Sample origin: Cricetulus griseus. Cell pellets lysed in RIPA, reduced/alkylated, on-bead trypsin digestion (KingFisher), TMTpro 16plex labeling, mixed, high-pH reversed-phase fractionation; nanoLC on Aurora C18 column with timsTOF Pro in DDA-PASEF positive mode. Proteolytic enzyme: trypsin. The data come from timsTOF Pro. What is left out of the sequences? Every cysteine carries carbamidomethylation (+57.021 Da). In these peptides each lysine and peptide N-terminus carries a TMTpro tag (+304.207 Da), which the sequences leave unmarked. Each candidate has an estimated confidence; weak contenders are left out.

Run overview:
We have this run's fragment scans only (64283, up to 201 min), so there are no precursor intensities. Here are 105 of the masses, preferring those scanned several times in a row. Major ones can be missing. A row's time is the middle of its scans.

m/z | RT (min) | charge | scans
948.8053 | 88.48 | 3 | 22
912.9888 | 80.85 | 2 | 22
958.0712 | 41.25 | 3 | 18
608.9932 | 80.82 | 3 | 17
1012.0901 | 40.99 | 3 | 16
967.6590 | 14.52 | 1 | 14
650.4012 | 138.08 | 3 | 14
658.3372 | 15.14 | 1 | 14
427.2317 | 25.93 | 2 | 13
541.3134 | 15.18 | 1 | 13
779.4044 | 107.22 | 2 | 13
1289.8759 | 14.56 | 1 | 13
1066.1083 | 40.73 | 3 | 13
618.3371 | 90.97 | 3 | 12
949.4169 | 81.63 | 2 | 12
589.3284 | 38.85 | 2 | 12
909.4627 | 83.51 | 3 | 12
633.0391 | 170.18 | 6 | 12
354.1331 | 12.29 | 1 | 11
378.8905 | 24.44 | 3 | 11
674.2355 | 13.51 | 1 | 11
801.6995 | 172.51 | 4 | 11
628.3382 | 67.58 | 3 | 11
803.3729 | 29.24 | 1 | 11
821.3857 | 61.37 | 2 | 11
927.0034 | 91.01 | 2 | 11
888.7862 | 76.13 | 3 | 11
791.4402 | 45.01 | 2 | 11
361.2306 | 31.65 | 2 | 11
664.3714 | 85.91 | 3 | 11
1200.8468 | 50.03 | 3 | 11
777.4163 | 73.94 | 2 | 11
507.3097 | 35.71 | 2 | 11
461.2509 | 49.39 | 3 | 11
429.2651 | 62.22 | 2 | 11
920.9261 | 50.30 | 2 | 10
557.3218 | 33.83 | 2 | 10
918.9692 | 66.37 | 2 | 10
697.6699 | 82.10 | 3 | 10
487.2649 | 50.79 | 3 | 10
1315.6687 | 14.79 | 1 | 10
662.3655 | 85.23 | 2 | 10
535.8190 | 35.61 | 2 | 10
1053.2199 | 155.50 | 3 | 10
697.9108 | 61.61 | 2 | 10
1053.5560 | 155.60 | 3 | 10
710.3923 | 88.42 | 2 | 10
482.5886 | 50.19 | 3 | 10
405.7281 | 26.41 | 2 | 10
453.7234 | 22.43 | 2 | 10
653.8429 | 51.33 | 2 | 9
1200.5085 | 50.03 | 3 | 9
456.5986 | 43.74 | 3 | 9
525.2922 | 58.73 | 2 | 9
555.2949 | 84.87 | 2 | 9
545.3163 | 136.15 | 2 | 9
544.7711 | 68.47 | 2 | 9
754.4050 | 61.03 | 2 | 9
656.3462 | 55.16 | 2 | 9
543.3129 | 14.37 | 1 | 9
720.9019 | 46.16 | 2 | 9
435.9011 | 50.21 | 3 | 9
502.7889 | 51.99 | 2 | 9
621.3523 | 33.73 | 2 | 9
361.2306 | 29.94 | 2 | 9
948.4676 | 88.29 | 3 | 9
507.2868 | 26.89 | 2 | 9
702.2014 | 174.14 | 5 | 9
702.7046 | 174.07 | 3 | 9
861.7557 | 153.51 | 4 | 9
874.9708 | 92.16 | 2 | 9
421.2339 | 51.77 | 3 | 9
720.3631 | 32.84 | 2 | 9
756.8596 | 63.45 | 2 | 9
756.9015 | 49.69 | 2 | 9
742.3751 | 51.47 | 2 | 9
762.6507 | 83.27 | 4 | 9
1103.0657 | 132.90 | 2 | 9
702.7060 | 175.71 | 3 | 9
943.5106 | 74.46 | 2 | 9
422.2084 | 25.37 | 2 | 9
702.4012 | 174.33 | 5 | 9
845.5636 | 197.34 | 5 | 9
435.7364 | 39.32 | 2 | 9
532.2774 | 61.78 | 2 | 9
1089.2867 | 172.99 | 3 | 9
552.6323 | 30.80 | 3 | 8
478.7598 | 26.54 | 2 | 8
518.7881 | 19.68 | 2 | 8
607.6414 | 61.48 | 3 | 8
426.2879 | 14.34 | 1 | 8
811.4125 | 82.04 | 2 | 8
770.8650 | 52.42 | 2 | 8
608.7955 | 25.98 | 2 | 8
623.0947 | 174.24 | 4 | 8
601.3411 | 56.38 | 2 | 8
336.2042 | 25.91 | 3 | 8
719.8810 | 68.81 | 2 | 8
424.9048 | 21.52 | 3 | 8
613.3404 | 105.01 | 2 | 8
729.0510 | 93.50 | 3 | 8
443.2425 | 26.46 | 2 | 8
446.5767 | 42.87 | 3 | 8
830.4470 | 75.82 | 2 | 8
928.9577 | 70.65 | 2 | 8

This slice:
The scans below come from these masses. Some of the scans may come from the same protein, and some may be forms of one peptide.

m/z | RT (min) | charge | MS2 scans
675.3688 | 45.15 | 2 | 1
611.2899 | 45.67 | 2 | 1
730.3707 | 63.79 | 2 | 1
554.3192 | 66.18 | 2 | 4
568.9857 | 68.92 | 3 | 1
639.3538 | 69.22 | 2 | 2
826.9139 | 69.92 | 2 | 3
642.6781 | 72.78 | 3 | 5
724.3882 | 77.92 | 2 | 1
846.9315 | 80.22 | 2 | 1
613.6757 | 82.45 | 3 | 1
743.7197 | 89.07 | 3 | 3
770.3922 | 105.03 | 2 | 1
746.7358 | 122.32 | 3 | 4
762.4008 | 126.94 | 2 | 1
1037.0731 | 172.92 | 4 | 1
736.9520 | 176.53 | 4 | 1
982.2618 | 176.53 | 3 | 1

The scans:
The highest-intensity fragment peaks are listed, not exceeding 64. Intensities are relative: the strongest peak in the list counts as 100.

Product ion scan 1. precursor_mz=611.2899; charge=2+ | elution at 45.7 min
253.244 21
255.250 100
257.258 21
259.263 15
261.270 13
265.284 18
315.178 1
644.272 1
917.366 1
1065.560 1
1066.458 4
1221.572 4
Likeliest peptide: unidentified

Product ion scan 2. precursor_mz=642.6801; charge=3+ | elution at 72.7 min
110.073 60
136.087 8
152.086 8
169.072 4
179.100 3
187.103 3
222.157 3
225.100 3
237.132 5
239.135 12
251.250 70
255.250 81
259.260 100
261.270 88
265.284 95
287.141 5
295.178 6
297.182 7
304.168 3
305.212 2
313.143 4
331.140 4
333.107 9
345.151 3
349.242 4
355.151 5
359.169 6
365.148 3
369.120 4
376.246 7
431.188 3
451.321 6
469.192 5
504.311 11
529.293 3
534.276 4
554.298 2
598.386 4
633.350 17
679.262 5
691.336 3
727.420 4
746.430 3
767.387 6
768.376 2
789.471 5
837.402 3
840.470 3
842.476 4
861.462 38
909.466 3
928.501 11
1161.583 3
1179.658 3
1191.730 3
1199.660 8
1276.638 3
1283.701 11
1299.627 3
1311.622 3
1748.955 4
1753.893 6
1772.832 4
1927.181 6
Likeliest peptide: AQEIDHSNEFK
Reliability: secure
From: Isovaleryl-CoA dehydrogenase, mitochondrial (Ivd, A0A9J7G720)
Identified fragments: 110.073 -> imm. H | 305.212 -> cleaved tag | 376.246 -> b1 | 451.321 -> y1 | 504.311 -> b2 | 534.276 -> b7-H2O++ | 598.386 -> y2 | 633.350 -> b3 | 727.420 -> y3 | 746.430 -> b4 | 767.387 -> y10-NH3++ | 861.462 -> b5 | 928.501 -> y5 | 1276.638 -> y8-NH3 | 1311.622 -> b9-NH3

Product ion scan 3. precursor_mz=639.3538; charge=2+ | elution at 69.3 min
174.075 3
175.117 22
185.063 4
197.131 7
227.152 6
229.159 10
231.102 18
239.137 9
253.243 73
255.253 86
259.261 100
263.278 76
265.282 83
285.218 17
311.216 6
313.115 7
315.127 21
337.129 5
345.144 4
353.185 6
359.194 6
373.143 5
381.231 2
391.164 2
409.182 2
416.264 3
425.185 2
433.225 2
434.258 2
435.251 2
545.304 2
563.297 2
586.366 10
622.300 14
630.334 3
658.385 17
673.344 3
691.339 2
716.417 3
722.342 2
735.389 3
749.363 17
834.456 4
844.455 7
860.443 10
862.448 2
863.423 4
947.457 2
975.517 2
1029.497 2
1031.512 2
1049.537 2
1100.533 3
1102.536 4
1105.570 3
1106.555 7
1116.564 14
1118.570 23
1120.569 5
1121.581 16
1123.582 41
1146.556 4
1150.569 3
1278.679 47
Likeliest peptide: EEEGIQLR
Reliability: uncertain
Other candidates: EEEGLQLR (outside chance)
Leucine and isoleucine cannot be told apart here.
From: Importin subunit alpha-7 isoform X1 (Kpna6, A0A9J7JFG3)
Identified fragments, taking the likeliest candidate: 175.117 -> y1 | 416.264 -> y3 | 434.258 -> b1 | 563.297 -> b2 | 586.366 -> y5 | 749.363 -> b4 | 834.456 -> a5 | 844.455 -> y7 | 862.448 -> b5

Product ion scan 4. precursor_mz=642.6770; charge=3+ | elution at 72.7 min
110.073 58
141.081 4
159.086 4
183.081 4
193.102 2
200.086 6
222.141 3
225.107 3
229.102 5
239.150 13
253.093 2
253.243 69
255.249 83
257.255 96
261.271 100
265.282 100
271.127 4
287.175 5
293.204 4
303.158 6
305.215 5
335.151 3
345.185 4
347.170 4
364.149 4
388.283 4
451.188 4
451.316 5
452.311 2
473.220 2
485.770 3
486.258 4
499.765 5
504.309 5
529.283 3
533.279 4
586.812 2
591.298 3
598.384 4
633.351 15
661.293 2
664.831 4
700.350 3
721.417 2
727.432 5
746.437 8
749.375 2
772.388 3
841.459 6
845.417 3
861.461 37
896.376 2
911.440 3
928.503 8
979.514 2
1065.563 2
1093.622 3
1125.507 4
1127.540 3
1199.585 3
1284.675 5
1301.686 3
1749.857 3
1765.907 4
The same precursor as scan 2 and at about the same time. Recurring here: that scan's b2, b3, b4, b5, y1, y2, y3 and y5.
Likeliest peptide: AQEIDHSNEFK
Reliability: secure
From: Isovaleryl-CoA dehydrogenase, mitochondrial (Ivd, A0A9J7G720)
Identified fragments: 110.073 -> imm. H | 305.215 -> cleaved tag | 451.316 -> y1 | 499.765 -> b6++ | 504.309 -> b2 | 533.279 -> y6++ | 591.298 -> b8-H2O++ | 598.384 -> y2 | 633.351 -> b3 | 664.831 -> b9++ | 727.432 -> y3 | 746.437 -> b4 | 841.459 -> y4 | 861.461 -> b5 | 928.503 -> y5 | 1065.563 -> y6 | 1199.585 -> b8

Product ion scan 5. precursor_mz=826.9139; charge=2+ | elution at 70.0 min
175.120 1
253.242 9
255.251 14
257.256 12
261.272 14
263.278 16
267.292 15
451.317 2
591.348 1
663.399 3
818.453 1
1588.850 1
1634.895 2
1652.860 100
Likeliest peptide: SEPNAGSDVVSMR
Reliability: uncertain
From: Isovaleryl-CoA dehydrogenase, mitochondrial (Ivd, A0A9J7G720), if the peptide is right
Identified fragments: 175.120 -> y1

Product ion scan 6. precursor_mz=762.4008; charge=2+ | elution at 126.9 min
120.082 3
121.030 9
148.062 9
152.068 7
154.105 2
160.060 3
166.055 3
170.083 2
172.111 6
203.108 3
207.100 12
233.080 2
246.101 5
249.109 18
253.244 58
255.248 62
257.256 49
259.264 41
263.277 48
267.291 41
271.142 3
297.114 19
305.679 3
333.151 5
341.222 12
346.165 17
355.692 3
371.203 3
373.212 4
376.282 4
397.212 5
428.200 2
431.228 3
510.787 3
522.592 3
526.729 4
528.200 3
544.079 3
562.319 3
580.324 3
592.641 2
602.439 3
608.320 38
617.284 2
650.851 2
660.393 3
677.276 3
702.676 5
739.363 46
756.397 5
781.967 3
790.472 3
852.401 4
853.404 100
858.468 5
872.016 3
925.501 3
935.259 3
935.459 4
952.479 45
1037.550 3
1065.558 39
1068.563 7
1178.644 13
Likeliest peptide: SSEMNVLIPTE
Reliability: secure
From: Adenylyl cyclase-associated protein (Cap1, G3HN88)
Identified fragments: 148.062 -> y1 | 249.109 -> y2 | 346.165 -> y3 | 580.324 -> a3 | 608.320 -> b3 | 739.363 -> b4 | 853.404 -> b5 | 935.459 -> b6-NH3 | 952.479 -> b6 | 1065.558 -> b7 | 1178.644 -> b8

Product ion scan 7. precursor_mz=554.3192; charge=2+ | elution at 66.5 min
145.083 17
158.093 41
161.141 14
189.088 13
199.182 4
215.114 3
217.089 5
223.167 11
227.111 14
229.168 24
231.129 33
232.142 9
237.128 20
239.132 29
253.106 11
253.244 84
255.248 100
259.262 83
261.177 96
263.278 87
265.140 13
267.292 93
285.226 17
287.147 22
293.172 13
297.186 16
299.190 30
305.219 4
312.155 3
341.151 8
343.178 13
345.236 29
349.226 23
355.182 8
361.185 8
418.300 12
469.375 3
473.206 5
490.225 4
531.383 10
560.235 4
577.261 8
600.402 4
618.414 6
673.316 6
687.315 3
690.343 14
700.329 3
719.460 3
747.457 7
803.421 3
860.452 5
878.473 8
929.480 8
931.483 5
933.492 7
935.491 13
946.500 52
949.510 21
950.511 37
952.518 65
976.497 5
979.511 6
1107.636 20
Likeliest peptide: ILSEEGR
Reliability: probable
From: Voltage-gated potassium channel subunit beta-2 (Kcnab2, A0A8C2LGG8)
Identified fragments: 158.093 -> y1-NH3 | 215.114 -> y2-NH3 | 232.142 -> y2 | 343.178 -> y3-H2O | 361.185 -> y3 | 418.300 -> b1 | 473.206 -> y4-NH3 | 490.225 -> y4 | 531.383 -> b2 | 560.235 -> y5-NH3 | 577.261 -> y5 | 600.402 -> b3-H2O | 618.414 -> b3 | 673.316 -> y6-NH3 | 690.343 -> y6 | 719.460 -> a4 | 747.457 -> b4 | 1107.636 -> prec

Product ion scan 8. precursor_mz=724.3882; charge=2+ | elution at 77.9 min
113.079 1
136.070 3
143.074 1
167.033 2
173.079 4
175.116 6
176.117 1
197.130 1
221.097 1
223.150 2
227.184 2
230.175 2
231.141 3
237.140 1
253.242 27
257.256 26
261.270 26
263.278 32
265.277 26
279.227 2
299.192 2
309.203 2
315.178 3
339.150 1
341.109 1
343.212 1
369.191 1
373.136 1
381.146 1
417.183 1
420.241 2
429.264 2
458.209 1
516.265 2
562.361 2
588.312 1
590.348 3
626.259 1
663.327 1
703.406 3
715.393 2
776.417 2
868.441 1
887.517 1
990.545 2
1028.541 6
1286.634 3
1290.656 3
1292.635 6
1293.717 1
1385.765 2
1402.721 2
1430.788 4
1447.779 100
Likeliest peptide: DGILTEGEGPR
Reliability: uncertain
From: ERO1-like protein alpha (Ero1a, A0A8C2LW91), if the peptide is right
Identified fragments: 175.116 -> y1 | 176.117 -> y1 13C | 420.241 -> b1 | 590.348 -> b3 | 715.393 -> prec-H2O++ | 990.545 -> b7 | 1028.541 -> y10 | 1447.779 -> prec

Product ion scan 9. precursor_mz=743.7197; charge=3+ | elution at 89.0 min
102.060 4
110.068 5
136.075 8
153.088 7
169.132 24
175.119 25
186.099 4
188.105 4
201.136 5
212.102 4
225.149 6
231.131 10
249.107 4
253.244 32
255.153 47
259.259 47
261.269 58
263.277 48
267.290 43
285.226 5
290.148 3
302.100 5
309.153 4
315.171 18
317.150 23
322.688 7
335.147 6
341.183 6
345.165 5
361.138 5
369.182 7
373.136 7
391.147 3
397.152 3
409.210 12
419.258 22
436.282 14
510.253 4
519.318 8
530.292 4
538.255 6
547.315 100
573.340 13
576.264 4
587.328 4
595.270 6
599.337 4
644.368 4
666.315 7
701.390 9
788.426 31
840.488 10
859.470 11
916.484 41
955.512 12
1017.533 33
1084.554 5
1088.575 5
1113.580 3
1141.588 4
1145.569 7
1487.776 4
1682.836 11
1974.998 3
Likeliest peptide: NQPPVDEGATGASQGLLDR
Reliability: secure
From: Syndecan-1 (SDC1, P47951)
Identified fragments: 175.119 -> y1 | 290.148 -> y2 | 302.100 -> int. DEG | 373.136 -> int. DEGA | 409.210 -> int. PPVD | 419.258 -> b1 | 519.318 -> a2 | 530.292 -> b2-NH3 | 538.255 -> int. PPVDE | 547.315 -> b2 | 573.340 -> y5 | 595.270 -> int. PPVDEG | 644.368 -> b3 | 701.390 -> y6 | 788.426 -> y7 | 840.488 -> b5 | 859.470 -> y8 | 916.484 -> y9 | 955.512 -> b6 | 1017.533 -> y10 | 1084.554 -> b7 | 1088.575 -> y11 | 1113.580 -> a8 | 1141.588 -> b8 | 1145.569 -> y12 | 1682.836 -> y17

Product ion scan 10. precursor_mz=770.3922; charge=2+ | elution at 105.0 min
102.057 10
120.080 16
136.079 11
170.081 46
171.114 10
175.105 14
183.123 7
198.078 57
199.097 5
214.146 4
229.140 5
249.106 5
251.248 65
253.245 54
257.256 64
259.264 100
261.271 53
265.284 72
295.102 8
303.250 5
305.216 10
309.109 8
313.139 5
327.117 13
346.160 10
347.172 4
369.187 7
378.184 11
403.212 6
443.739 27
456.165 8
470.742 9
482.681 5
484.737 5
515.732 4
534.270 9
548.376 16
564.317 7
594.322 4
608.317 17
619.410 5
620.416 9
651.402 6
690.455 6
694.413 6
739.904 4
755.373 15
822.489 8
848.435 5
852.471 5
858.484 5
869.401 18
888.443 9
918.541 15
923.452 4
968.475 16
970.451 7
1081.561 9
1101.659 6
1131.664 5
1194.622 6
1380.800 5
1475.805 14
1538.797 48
Relative to scan 6, the neutral mass is about 15.98 Da heavier. The peaks in common include that scan's b3, y2 and y3. Moved by the same mass: scan 6's b5 to 869.401, b6 to 968.475, b7 to 1081.561, b8 to 1194.622.
Likeliest peptide: SSEM[Oxidation]NVLIPTE
Reliability: uncertain
From: Adenylyl cyclase-associated protein (Cap1, G3HN88), if the peptide is right
Identified fragments: 249.106 -> y2 | 305.216 -> cleaved tag | 346.160 -> y3 | 608.317 -> b3 | 869.401 -> b5 | 968.475 -> b6 | 1081.561 -> b7 | 1194.622 -> b8

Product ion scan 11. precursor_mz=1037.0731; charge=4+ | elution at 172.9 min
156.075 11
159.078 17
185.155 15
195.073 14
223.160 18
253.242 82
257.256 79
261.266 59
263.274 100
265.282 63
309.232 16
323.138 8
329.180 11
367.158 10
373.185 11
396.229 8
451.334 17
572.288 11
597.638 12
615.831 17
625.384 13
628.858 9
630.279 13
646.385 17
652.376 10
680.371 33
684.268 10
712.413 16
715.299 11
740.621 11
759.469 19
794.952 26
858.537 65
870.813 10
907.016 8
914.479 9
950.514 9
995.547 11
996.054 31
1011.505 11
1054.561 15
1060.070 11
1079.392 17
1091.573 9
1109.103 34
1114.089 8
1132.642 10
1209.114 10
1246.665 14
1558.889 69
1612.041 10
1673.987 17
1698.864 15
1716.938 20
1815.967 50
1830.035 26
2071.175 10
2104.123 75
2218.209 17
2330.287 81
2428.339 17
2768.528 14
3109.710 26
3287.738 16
Likeliest peptide: AVGNIVTGDDIQTQVILNCSALPCLLHLLSSSK
Reliability: probable
From: Importin subunit alpha-7 isoform X1 (Kpna6, A0A9J7JFG3)
Identified fragments: 329.180 -> int. TQV | 625.384 -> y3 | 646.385 -> b4 | 712.413 -> y4 | 759.469 -> b5 | 858.537 -> b6 | 907.016 -> y14-NH3++ | 995.547 -> y15++ | 1109.103 -> y17++ | 1246.665 -> b10 | 1558.889 -> y11 | 1716.938 -> b14 | 1815.967 -> b15 | 1830.035 -> y14 | 2104.123 -> y16 | 2330.287 -> y18 | 2768.528 -> y22-H2O | 3287.738 -> y27

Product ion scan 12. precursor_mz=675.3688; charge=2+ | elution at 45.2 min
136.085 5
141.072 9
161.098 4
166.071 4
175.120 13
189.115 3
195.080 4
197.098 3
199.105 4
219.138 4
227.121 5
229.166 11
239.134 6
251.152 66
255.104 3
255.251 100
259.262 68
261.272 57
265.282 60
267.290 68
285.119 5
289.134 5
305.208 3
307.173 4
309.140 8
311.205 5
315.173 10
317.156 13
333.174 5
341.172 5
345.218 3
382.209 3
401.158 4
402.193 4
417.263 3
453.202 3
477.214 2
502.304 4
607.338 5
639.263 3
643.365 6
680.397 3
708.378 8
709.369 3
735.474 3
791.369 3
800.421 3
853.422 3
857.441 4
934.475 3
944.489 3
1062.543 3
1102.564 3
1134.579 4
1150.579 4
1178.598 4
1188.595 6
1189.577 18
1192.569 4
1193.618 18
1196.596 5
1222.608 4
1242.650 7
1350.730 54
Likeliest peptide: TSGGTPEQIR
Reliability: probable
From: Importin subunit alpha-7 isoform X1 (Kpna6, A0A9J7JFG3)
Identified fragments: 175.120 -> y1 | 607.338 -> b4 | 708.378 -> b5 | 800.421 -> y7 | 857.441 -> y8 | 934.475 -> b7 | 944.489 -> y9 | 1062.543 -> b8

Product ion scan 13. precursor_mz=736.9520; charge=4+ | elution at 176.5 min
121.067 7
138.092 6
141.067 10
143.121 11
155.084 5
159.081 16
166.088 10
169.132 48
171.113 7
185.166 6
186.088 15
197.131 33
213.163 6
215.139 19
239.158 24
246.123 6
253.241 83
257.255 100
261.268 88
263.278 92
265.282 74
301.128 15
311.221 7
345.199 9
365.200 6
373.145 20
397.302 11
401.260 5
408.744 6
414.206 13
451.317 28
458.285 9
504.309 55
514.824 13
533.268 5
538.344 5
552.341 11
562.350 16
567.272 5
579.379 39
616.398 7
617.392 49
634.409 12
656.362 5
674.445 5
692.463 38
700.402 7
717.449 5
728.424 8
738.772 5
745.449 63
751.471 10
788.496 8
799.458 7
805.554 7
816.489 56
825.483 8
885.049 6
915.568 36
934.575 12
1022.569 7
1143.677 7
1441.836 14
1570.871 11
Likeliest peptide: AQIQAVIDANIFPVLIEILQK
Reliability: secure
From: Importin subunit alpha-7 isoform X1 (Kpna6, A0A9J7JFG3)
Identified fragments: 451.317 -> y1 | 504.309 -> b2 | 552.341 -> int. PVLIE | 562.350 -> y2-NH3 | 579.379 -> y2 | 617.392 -> b3 | 692.463 -> y3 | 728.424 -> b4-NH3 | 745.449 -> b4 | 788.496 -> a5 | 799.458 -> b5-NH3 | 805.554 -> y4 | 816.489 -> b5 | 915.568 -> b6 | 934.575 -> y5 | 1143.677 -> b8 | 1441.836 -> b11 | 1570.871 -> b12-H2O

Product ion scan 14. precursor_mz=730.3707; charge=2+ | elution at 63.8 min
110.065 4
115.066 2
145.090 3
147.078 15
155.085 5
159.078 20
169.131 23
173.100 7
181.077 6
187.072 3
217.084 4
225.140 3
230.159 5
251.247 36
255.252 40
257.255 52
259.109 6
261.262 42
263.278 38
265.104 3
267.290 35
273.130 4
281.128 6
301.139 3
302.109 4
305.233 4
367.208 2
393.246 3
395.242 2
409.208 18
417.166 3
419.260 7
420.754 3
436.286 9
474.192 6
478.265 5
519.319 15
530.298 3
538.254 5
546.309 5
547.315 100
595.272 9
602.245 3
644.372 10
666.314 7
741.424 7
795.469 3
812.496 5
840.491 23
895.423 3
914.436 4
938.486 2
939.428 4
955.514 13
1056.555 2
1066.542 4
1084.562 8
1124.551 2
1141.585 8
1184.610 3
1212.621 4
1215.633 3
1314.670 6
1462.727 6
Against scan 9, the neutral mass is about 769.41 Da lighter. Shared peaks include scan 9's b1, b2, b3, b5, b6, b7 and b8. Moved by the same mass: scan 9's y9 to 147.078 (y2 here).
Likeliest peptide: NQPPVDEGATGA
Reliability: secure
From: Syndecan-1 (SDC1, P47951)
Identified fragments: 147.078 -> y2 | 409.208 -> int. PPVD | 419.260 -> b1 | 519.319 -> a2 | 530.298 -> b2-NH3 | 538.254 -> int. PPVDE | 547.315 -> b2 | 595.272 -> int. PPVDEG | 602.245 -> y7-H2O | 644.372 -> b3 | 741.424 -> b4 | 812.496 -> a5 | 840.491 -> b5 | 895.423 -> y10-H2O | 938.486 -> b6-NH3 | 955.514 -> b6 | 1066.542 -> b7-H2O | 1084.562 -> b7 | 1124.551 -> b8-NH3 | 1141.585 -> b8 | 1212.621 -> b9

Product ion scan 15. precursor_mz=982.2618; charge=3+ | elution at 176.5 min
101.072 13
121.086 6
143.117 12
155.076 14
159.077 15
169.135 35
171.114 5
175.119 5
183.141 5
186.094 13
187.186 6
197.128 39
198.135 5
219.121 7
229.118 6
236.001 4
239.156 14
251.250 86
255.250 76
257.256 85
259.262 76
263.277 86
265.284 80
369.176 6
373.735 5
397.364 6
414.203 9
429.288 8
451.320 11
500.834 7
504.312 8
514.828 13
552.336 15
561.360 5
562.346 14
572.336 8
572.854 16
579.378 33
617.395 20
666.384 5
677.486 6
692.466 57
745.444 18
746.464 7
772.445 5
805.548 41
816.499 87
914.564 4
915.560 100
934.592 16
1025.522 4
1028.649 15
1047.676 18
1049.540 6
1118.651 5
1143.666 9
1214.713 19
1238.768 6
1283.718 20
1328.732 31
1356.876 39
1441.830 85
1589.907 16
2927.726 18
Same neutral mass as scan 13, at another charge and at about the same time. Shared peaks include scan 13's b6, b8, b11, y1, y2, y3, y4 and y5.
Likeliest peptide: AQIQAVIDANIFPVLIEILQK
Reliability: secure
From: Importin subunit alpha-7 isoform X1 (Kpna6, A0A9J7JFG3)
Identified fragments: 101.072 -> imm. Q | 143.117 -> int. AV-CO | 169.135 -> int. PV-CO | 171.114 -> int. AV | 197.128 -> int. PV | 229.118 -> int. ID | 451.320 -> y1 | 504.312 -> b2 | 552.336 -> int. PVLIE | 562.346 -> y2-NH3 | 579.378 -> y2 | 617.395 -> b3 | 692.466 -> y3 | 745.444 -> b4 | 805.548 -> y4 | 816.499 -> b5 | 915.560 -> b6 | 934.592 -> y5 | 1028.649 -> b7 | 1047.676 -> y6 | 1143.666 -> b8 | 1214.713 -> b9 | 1328.732 -> b10 | 1356.876 -> y9 | 1441.830 -> b11

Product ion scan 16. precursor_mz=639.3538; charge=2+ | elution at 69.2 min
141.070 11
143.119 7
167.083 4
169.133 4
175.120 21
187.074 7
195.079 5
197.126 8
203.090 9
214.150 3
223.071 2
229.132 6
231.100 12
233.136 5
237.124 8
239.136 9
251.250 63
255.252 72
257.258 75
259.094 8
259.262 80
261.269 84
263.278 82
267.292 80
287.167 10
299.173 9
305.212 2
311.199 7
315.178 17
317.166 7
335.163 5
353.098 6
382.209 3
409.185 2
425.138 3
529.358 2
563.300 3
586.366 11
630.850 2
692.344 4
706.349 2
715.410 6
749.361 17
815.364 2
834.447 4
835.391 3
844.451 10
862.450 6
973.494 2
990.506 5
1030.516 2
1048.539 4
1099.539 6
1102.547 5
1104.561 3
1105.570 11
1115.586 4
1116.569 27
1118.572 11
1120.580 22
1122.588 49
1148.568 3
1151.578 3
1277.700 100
Likeliest peptide: EEEGIQLR
Reliability: uncertain
Other candidates: EEEGLQLR (outside chance)
Leucine and isoleucine cannot be told apart here.
From: Importin subunit alpha-7 isoform X1 (Kpna6, A0A9J7JFG3)
Identified fragments, taking the likeliest candidate: 175.120 -> y1 | 305.212 -> cleaved tag | 563.300 -> b2 | 586.366 -> y5 | 630.850 -> prec-NH3++ | 692.344 -> b3 | 715.410 -> y6 | 749.361 -> b4 | 844.451 -> y7 | 862.450 -> b5 | 973.494 -> b6-NH3 | 990.506 -> b6 | 1277.700 -> prec

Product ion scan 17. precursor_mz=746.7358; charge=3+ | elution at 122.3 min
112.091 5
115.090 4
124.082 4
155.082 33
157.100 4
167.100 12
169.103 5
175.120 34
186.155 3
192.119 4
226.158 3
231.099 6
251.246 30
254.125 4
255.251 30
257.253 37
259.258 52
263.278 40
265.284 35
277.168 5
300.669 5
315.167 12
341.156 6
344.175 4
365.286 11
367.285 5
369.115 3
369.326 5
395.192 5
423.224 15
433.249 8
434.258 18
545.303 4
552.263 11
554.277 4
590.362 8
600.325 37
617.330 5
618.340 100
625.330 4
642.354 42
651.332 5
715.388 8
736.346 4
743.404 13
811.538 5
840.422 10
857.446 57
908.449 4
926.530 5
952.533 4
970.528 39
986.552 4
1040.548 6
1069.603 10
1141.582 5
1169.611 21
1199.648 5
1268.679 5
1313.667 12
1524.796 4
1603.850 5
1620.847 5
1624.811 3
Likeliest peptide: EPSPPIDEVINTPGVVDR
Reliability: secure
From: Importin subunit alpha-7 isoform X1 (Kpna6, A0A9J7JFG3)
Identified fragments: 155.082 -> int. PG | 175.120 -> y1 | 423.224 -> int. PPID | 434.258 -> b1 | 545.303 -> y5 | 552.263 -> int. PPIDE | 554.277 -> int. PIDEV | 600.325 -> b3-H2O | 618.340 -> b3 | 625.330 -> y6-NH3 | 642.354 -> y6 | 651.332 -> int. PPIDEV | 715.388 -> b4 | 743.404 -> y7 | 840.422 -> y8-NH3 | 857.446 -> y8 | 952.533 -> y9-H2O | 970.528 -> y9 | 1040.548 -> b7 | 1069.603 -> y10 | 1169.611 -> b8 | 1268.679 -> b9 | 1313.667 -> y12 | 1603.850 -> y15-NH3 | 1620.847 -> y15

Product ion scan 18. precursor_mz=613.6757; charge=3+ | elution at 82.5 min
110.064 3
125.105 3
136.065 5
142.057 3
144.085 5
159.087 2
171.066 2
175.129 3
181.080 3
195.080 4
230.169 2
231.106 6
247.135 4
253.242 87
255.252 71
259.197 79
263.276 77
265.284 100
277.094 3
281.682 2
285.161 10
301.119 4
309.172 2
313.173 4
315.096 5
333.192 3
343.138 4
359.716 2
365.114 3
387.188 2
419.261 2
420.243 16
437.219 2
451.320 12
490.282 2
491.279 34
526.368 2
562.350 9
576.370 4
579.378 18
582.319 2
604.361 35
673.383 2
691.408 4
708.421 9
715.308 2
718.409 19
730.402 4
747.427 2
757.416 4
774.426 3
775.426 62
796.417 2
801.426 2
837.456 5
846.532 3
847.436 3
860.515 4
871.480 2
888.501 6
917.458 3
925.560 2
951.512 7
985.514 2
Likeliest peptide: DAINGLNEEQK
Reliability: secure
From: Isovaleryl-CoA dehydrogenase, mitochondrial (Ivd, A0A9J7G720)
Identified fragments: 281.682 -> y2-NH3++ | 420.243 -> b1 | 451.320 -> y1 | 491.279 -> b2 | 562.350 -> y2-NH3 | 576.370 -> a3 | 579.378 -> y2 | 604.361 -> b3 | 708.421 -> y3 | 718.409 -> b4 | 747.427 -> a5 | 757.416 -> b5-H2O | 775.426 -> b5 | 837.456 -> y4 | 860.515 -> a6 | 871.480 -> b6-NH3 | 888.501 -> b6 | 951.512 -> y5 | 985.514 -> b7-NH3

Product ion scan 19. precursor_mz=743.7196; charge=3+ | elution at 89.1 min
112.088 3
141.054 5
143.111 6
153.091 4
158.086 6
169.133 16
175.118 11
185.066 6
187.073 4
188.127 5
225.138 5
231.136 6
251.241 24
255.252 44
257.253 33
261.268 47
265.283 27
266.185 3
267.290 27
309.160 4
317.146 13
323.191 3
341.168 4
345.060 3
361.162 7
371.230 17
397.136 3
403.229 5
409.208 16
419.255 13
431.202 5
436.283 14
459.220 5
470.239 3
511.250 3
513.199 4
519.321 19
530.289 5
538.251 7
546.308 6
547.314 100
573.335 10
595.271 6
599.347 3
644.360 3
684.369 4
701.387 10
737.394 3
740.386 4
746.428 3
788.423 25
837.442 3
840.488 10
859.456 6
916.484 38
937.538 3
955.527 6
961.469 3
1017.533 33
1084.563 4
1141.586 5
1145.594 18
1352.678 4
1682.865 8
The same precursor as scan 9 and at about the same time. Recurring here: that scan's y5, y6, y7, y8, y9, y10, y12 and y17.
Likeliest peptide: NQPPVDEGATGASQGLLDR
Reliability: secure
From: Syndecan-1 (SDC1, P47951)
Identified fragments: 112.088 -> imm. R-NH3 | 175.118 -> y1 | 187.073 -> int. EG | 317.146 -> int. TGAS | 403.229 -> y3 | 409.208 -> int. PPVD | 419.255 -> b1 | 519.321 -> a2 | 530.289 -> b2-NH3 | 538.251 -> int. PPVDE | 547.314 -> b2 | 573.335 -> y5 | 595.271 -> int. PPVDEG | 644.360 -> b3 | 684.369 -> y6-NH3 | 701.387 -> y6 | 788.423 -> y7 | 840.488 -> b5 | 859.456 -> y8 | 916.484 -> y9 | 955.527 -> b6 | 1017.533 -> y10 | 1084.563 -> b7 | 1141.586 -> b8 | 1145.594 -> y12 | 1352.678 -> b11-H2O | 1682.865 -> y17

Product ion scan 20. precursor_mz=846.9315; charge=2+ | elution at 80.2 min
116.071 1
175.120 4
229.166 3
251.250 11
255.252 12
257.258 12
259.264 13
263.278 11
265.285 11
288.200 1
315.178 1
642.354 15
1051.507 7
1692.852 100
Likeliest peptide: SCALAEDPQELR
Reliability: probable
From: Cell division cycle and apoptosis regulator protein 1 (Ccar1, A0A8C2MN40)
Identified fragments: 175.120 -> y1 | 288.200 -> y2 | 642.354 -> y5 | 1051.507 -> b7 | 1692.852 -> prec

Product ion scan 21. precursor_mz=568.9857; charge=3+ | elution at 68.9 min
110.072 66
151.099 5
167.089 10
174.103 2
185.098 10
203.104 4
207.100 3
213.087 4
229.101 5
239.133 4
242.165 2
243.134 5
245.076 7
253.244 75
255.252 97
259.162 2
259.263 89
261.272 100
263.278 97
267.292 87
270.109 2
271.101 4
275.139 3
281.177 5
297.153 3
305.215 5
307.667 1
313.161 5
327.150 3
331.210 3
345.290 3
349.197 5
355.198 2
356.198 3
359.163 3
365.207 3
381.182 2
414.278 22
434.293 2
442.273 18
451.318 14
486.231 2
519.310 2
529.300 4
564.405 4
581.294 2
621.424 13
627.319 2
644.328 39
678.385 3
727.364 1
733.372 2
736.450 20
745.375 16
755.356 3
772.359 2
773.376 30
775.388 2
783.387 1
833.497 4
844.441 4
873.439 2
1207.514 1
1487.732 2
Likeliest peptide: HSDEVPDGIK
Reliability: secure
From: ERO1-like protein alpha (Ero1a, A0A8C2LW91)
Identified fragments: 110.072 -> imm. H | 270.109 -> int. PDG | 305.215 -> cleaved tag | 414.278 -> a1 | 434.293 -> y1-NH3 | 442.273 -> b1 | 451.318 -> y1 | 529.300 -> b2 | 564.405 -> y2 | 621.424 -> y3 | 644.328 -> b3 | 736.450 -> y4 | 745.375 -> a4 | 755.356 -> b4-H2O | 773.376 -> b4 | 833.497 -> y5

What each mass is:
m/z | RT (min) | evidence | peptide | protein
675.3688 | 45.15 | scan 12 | TSGGTPEQIR | Kpna6
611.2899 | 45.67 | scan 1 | unassigned | -
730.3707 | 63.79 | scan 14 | NQPPVDEGATGA | SDC1
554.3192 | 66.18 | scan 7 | ILSEEGR | Kcnab2
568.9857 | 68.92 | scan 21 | HSDEVPDGIK | Ero1a
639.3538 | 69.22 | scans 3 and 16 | EEEGIQLR (I or L uncertain) | Kpna6
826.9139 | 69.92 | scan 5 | SEPNAGSDVVSMR (uncertain) | Ivd, if the peptide is right
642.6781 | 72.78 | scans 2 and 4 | AQEIDHSNEFK | Ivd
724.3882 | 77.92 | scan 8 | DGILTEGEGPR (only a guess) | Ero1a, if the peptide is right
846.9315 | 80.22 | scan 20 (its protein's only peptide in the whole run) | SCALAEDPQELR | Ccar1 (rests on one peptide)
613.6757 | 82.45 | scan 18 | DAINGLNEEQK | Ivd
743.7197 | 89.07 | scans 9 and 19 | NQPPVDEGATGASQGLLDR | SDC1
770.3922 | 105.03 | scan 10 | SSEM[Oxidation]NVLIPTE (uncertain) | Cap1, if the peptide is right
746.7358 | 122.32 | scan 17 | EPSPPIDEVINTPGVVDR | Kpna6
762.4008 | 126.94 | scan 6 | SSEMNVLIPTE | Cap1
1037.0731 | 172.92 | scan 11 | AVGNIVTGDDIQTQVILNCSALPCLLHLLSSSK | Kpna6
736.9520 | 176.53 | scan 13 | AQIQAVIDANIFPVLIEILQK | Kpna6
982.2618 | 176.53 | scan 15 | AQIQAVIDANIFPVLIEILQK | Kpna6

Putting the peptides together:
- Scans 2, 4 and 18: 2 peptides of Isovaleryl-CoA dehydrogenase, mitochondrial (Ivd, A0A9J7G720). These scans cover residues 36-46 and 64-74 of its 452 residues. Scan 5 may belong here too.
- Scans 3, 11, 12, 13, 15, 16 and 17: 5 peptides of Importin subunit alpha-7 isoform X1 (Kpna6, A0A9J7JFG3). These scans cover residues 104-111, 183-200, 389-421, 441-461 and 478-487 of its 608 residues.
- Scans 9, 14 and 19: 2 peptides of Syndecan-1 (SDC1, P47951). These scans cover residues 230-248 of its 309 residues.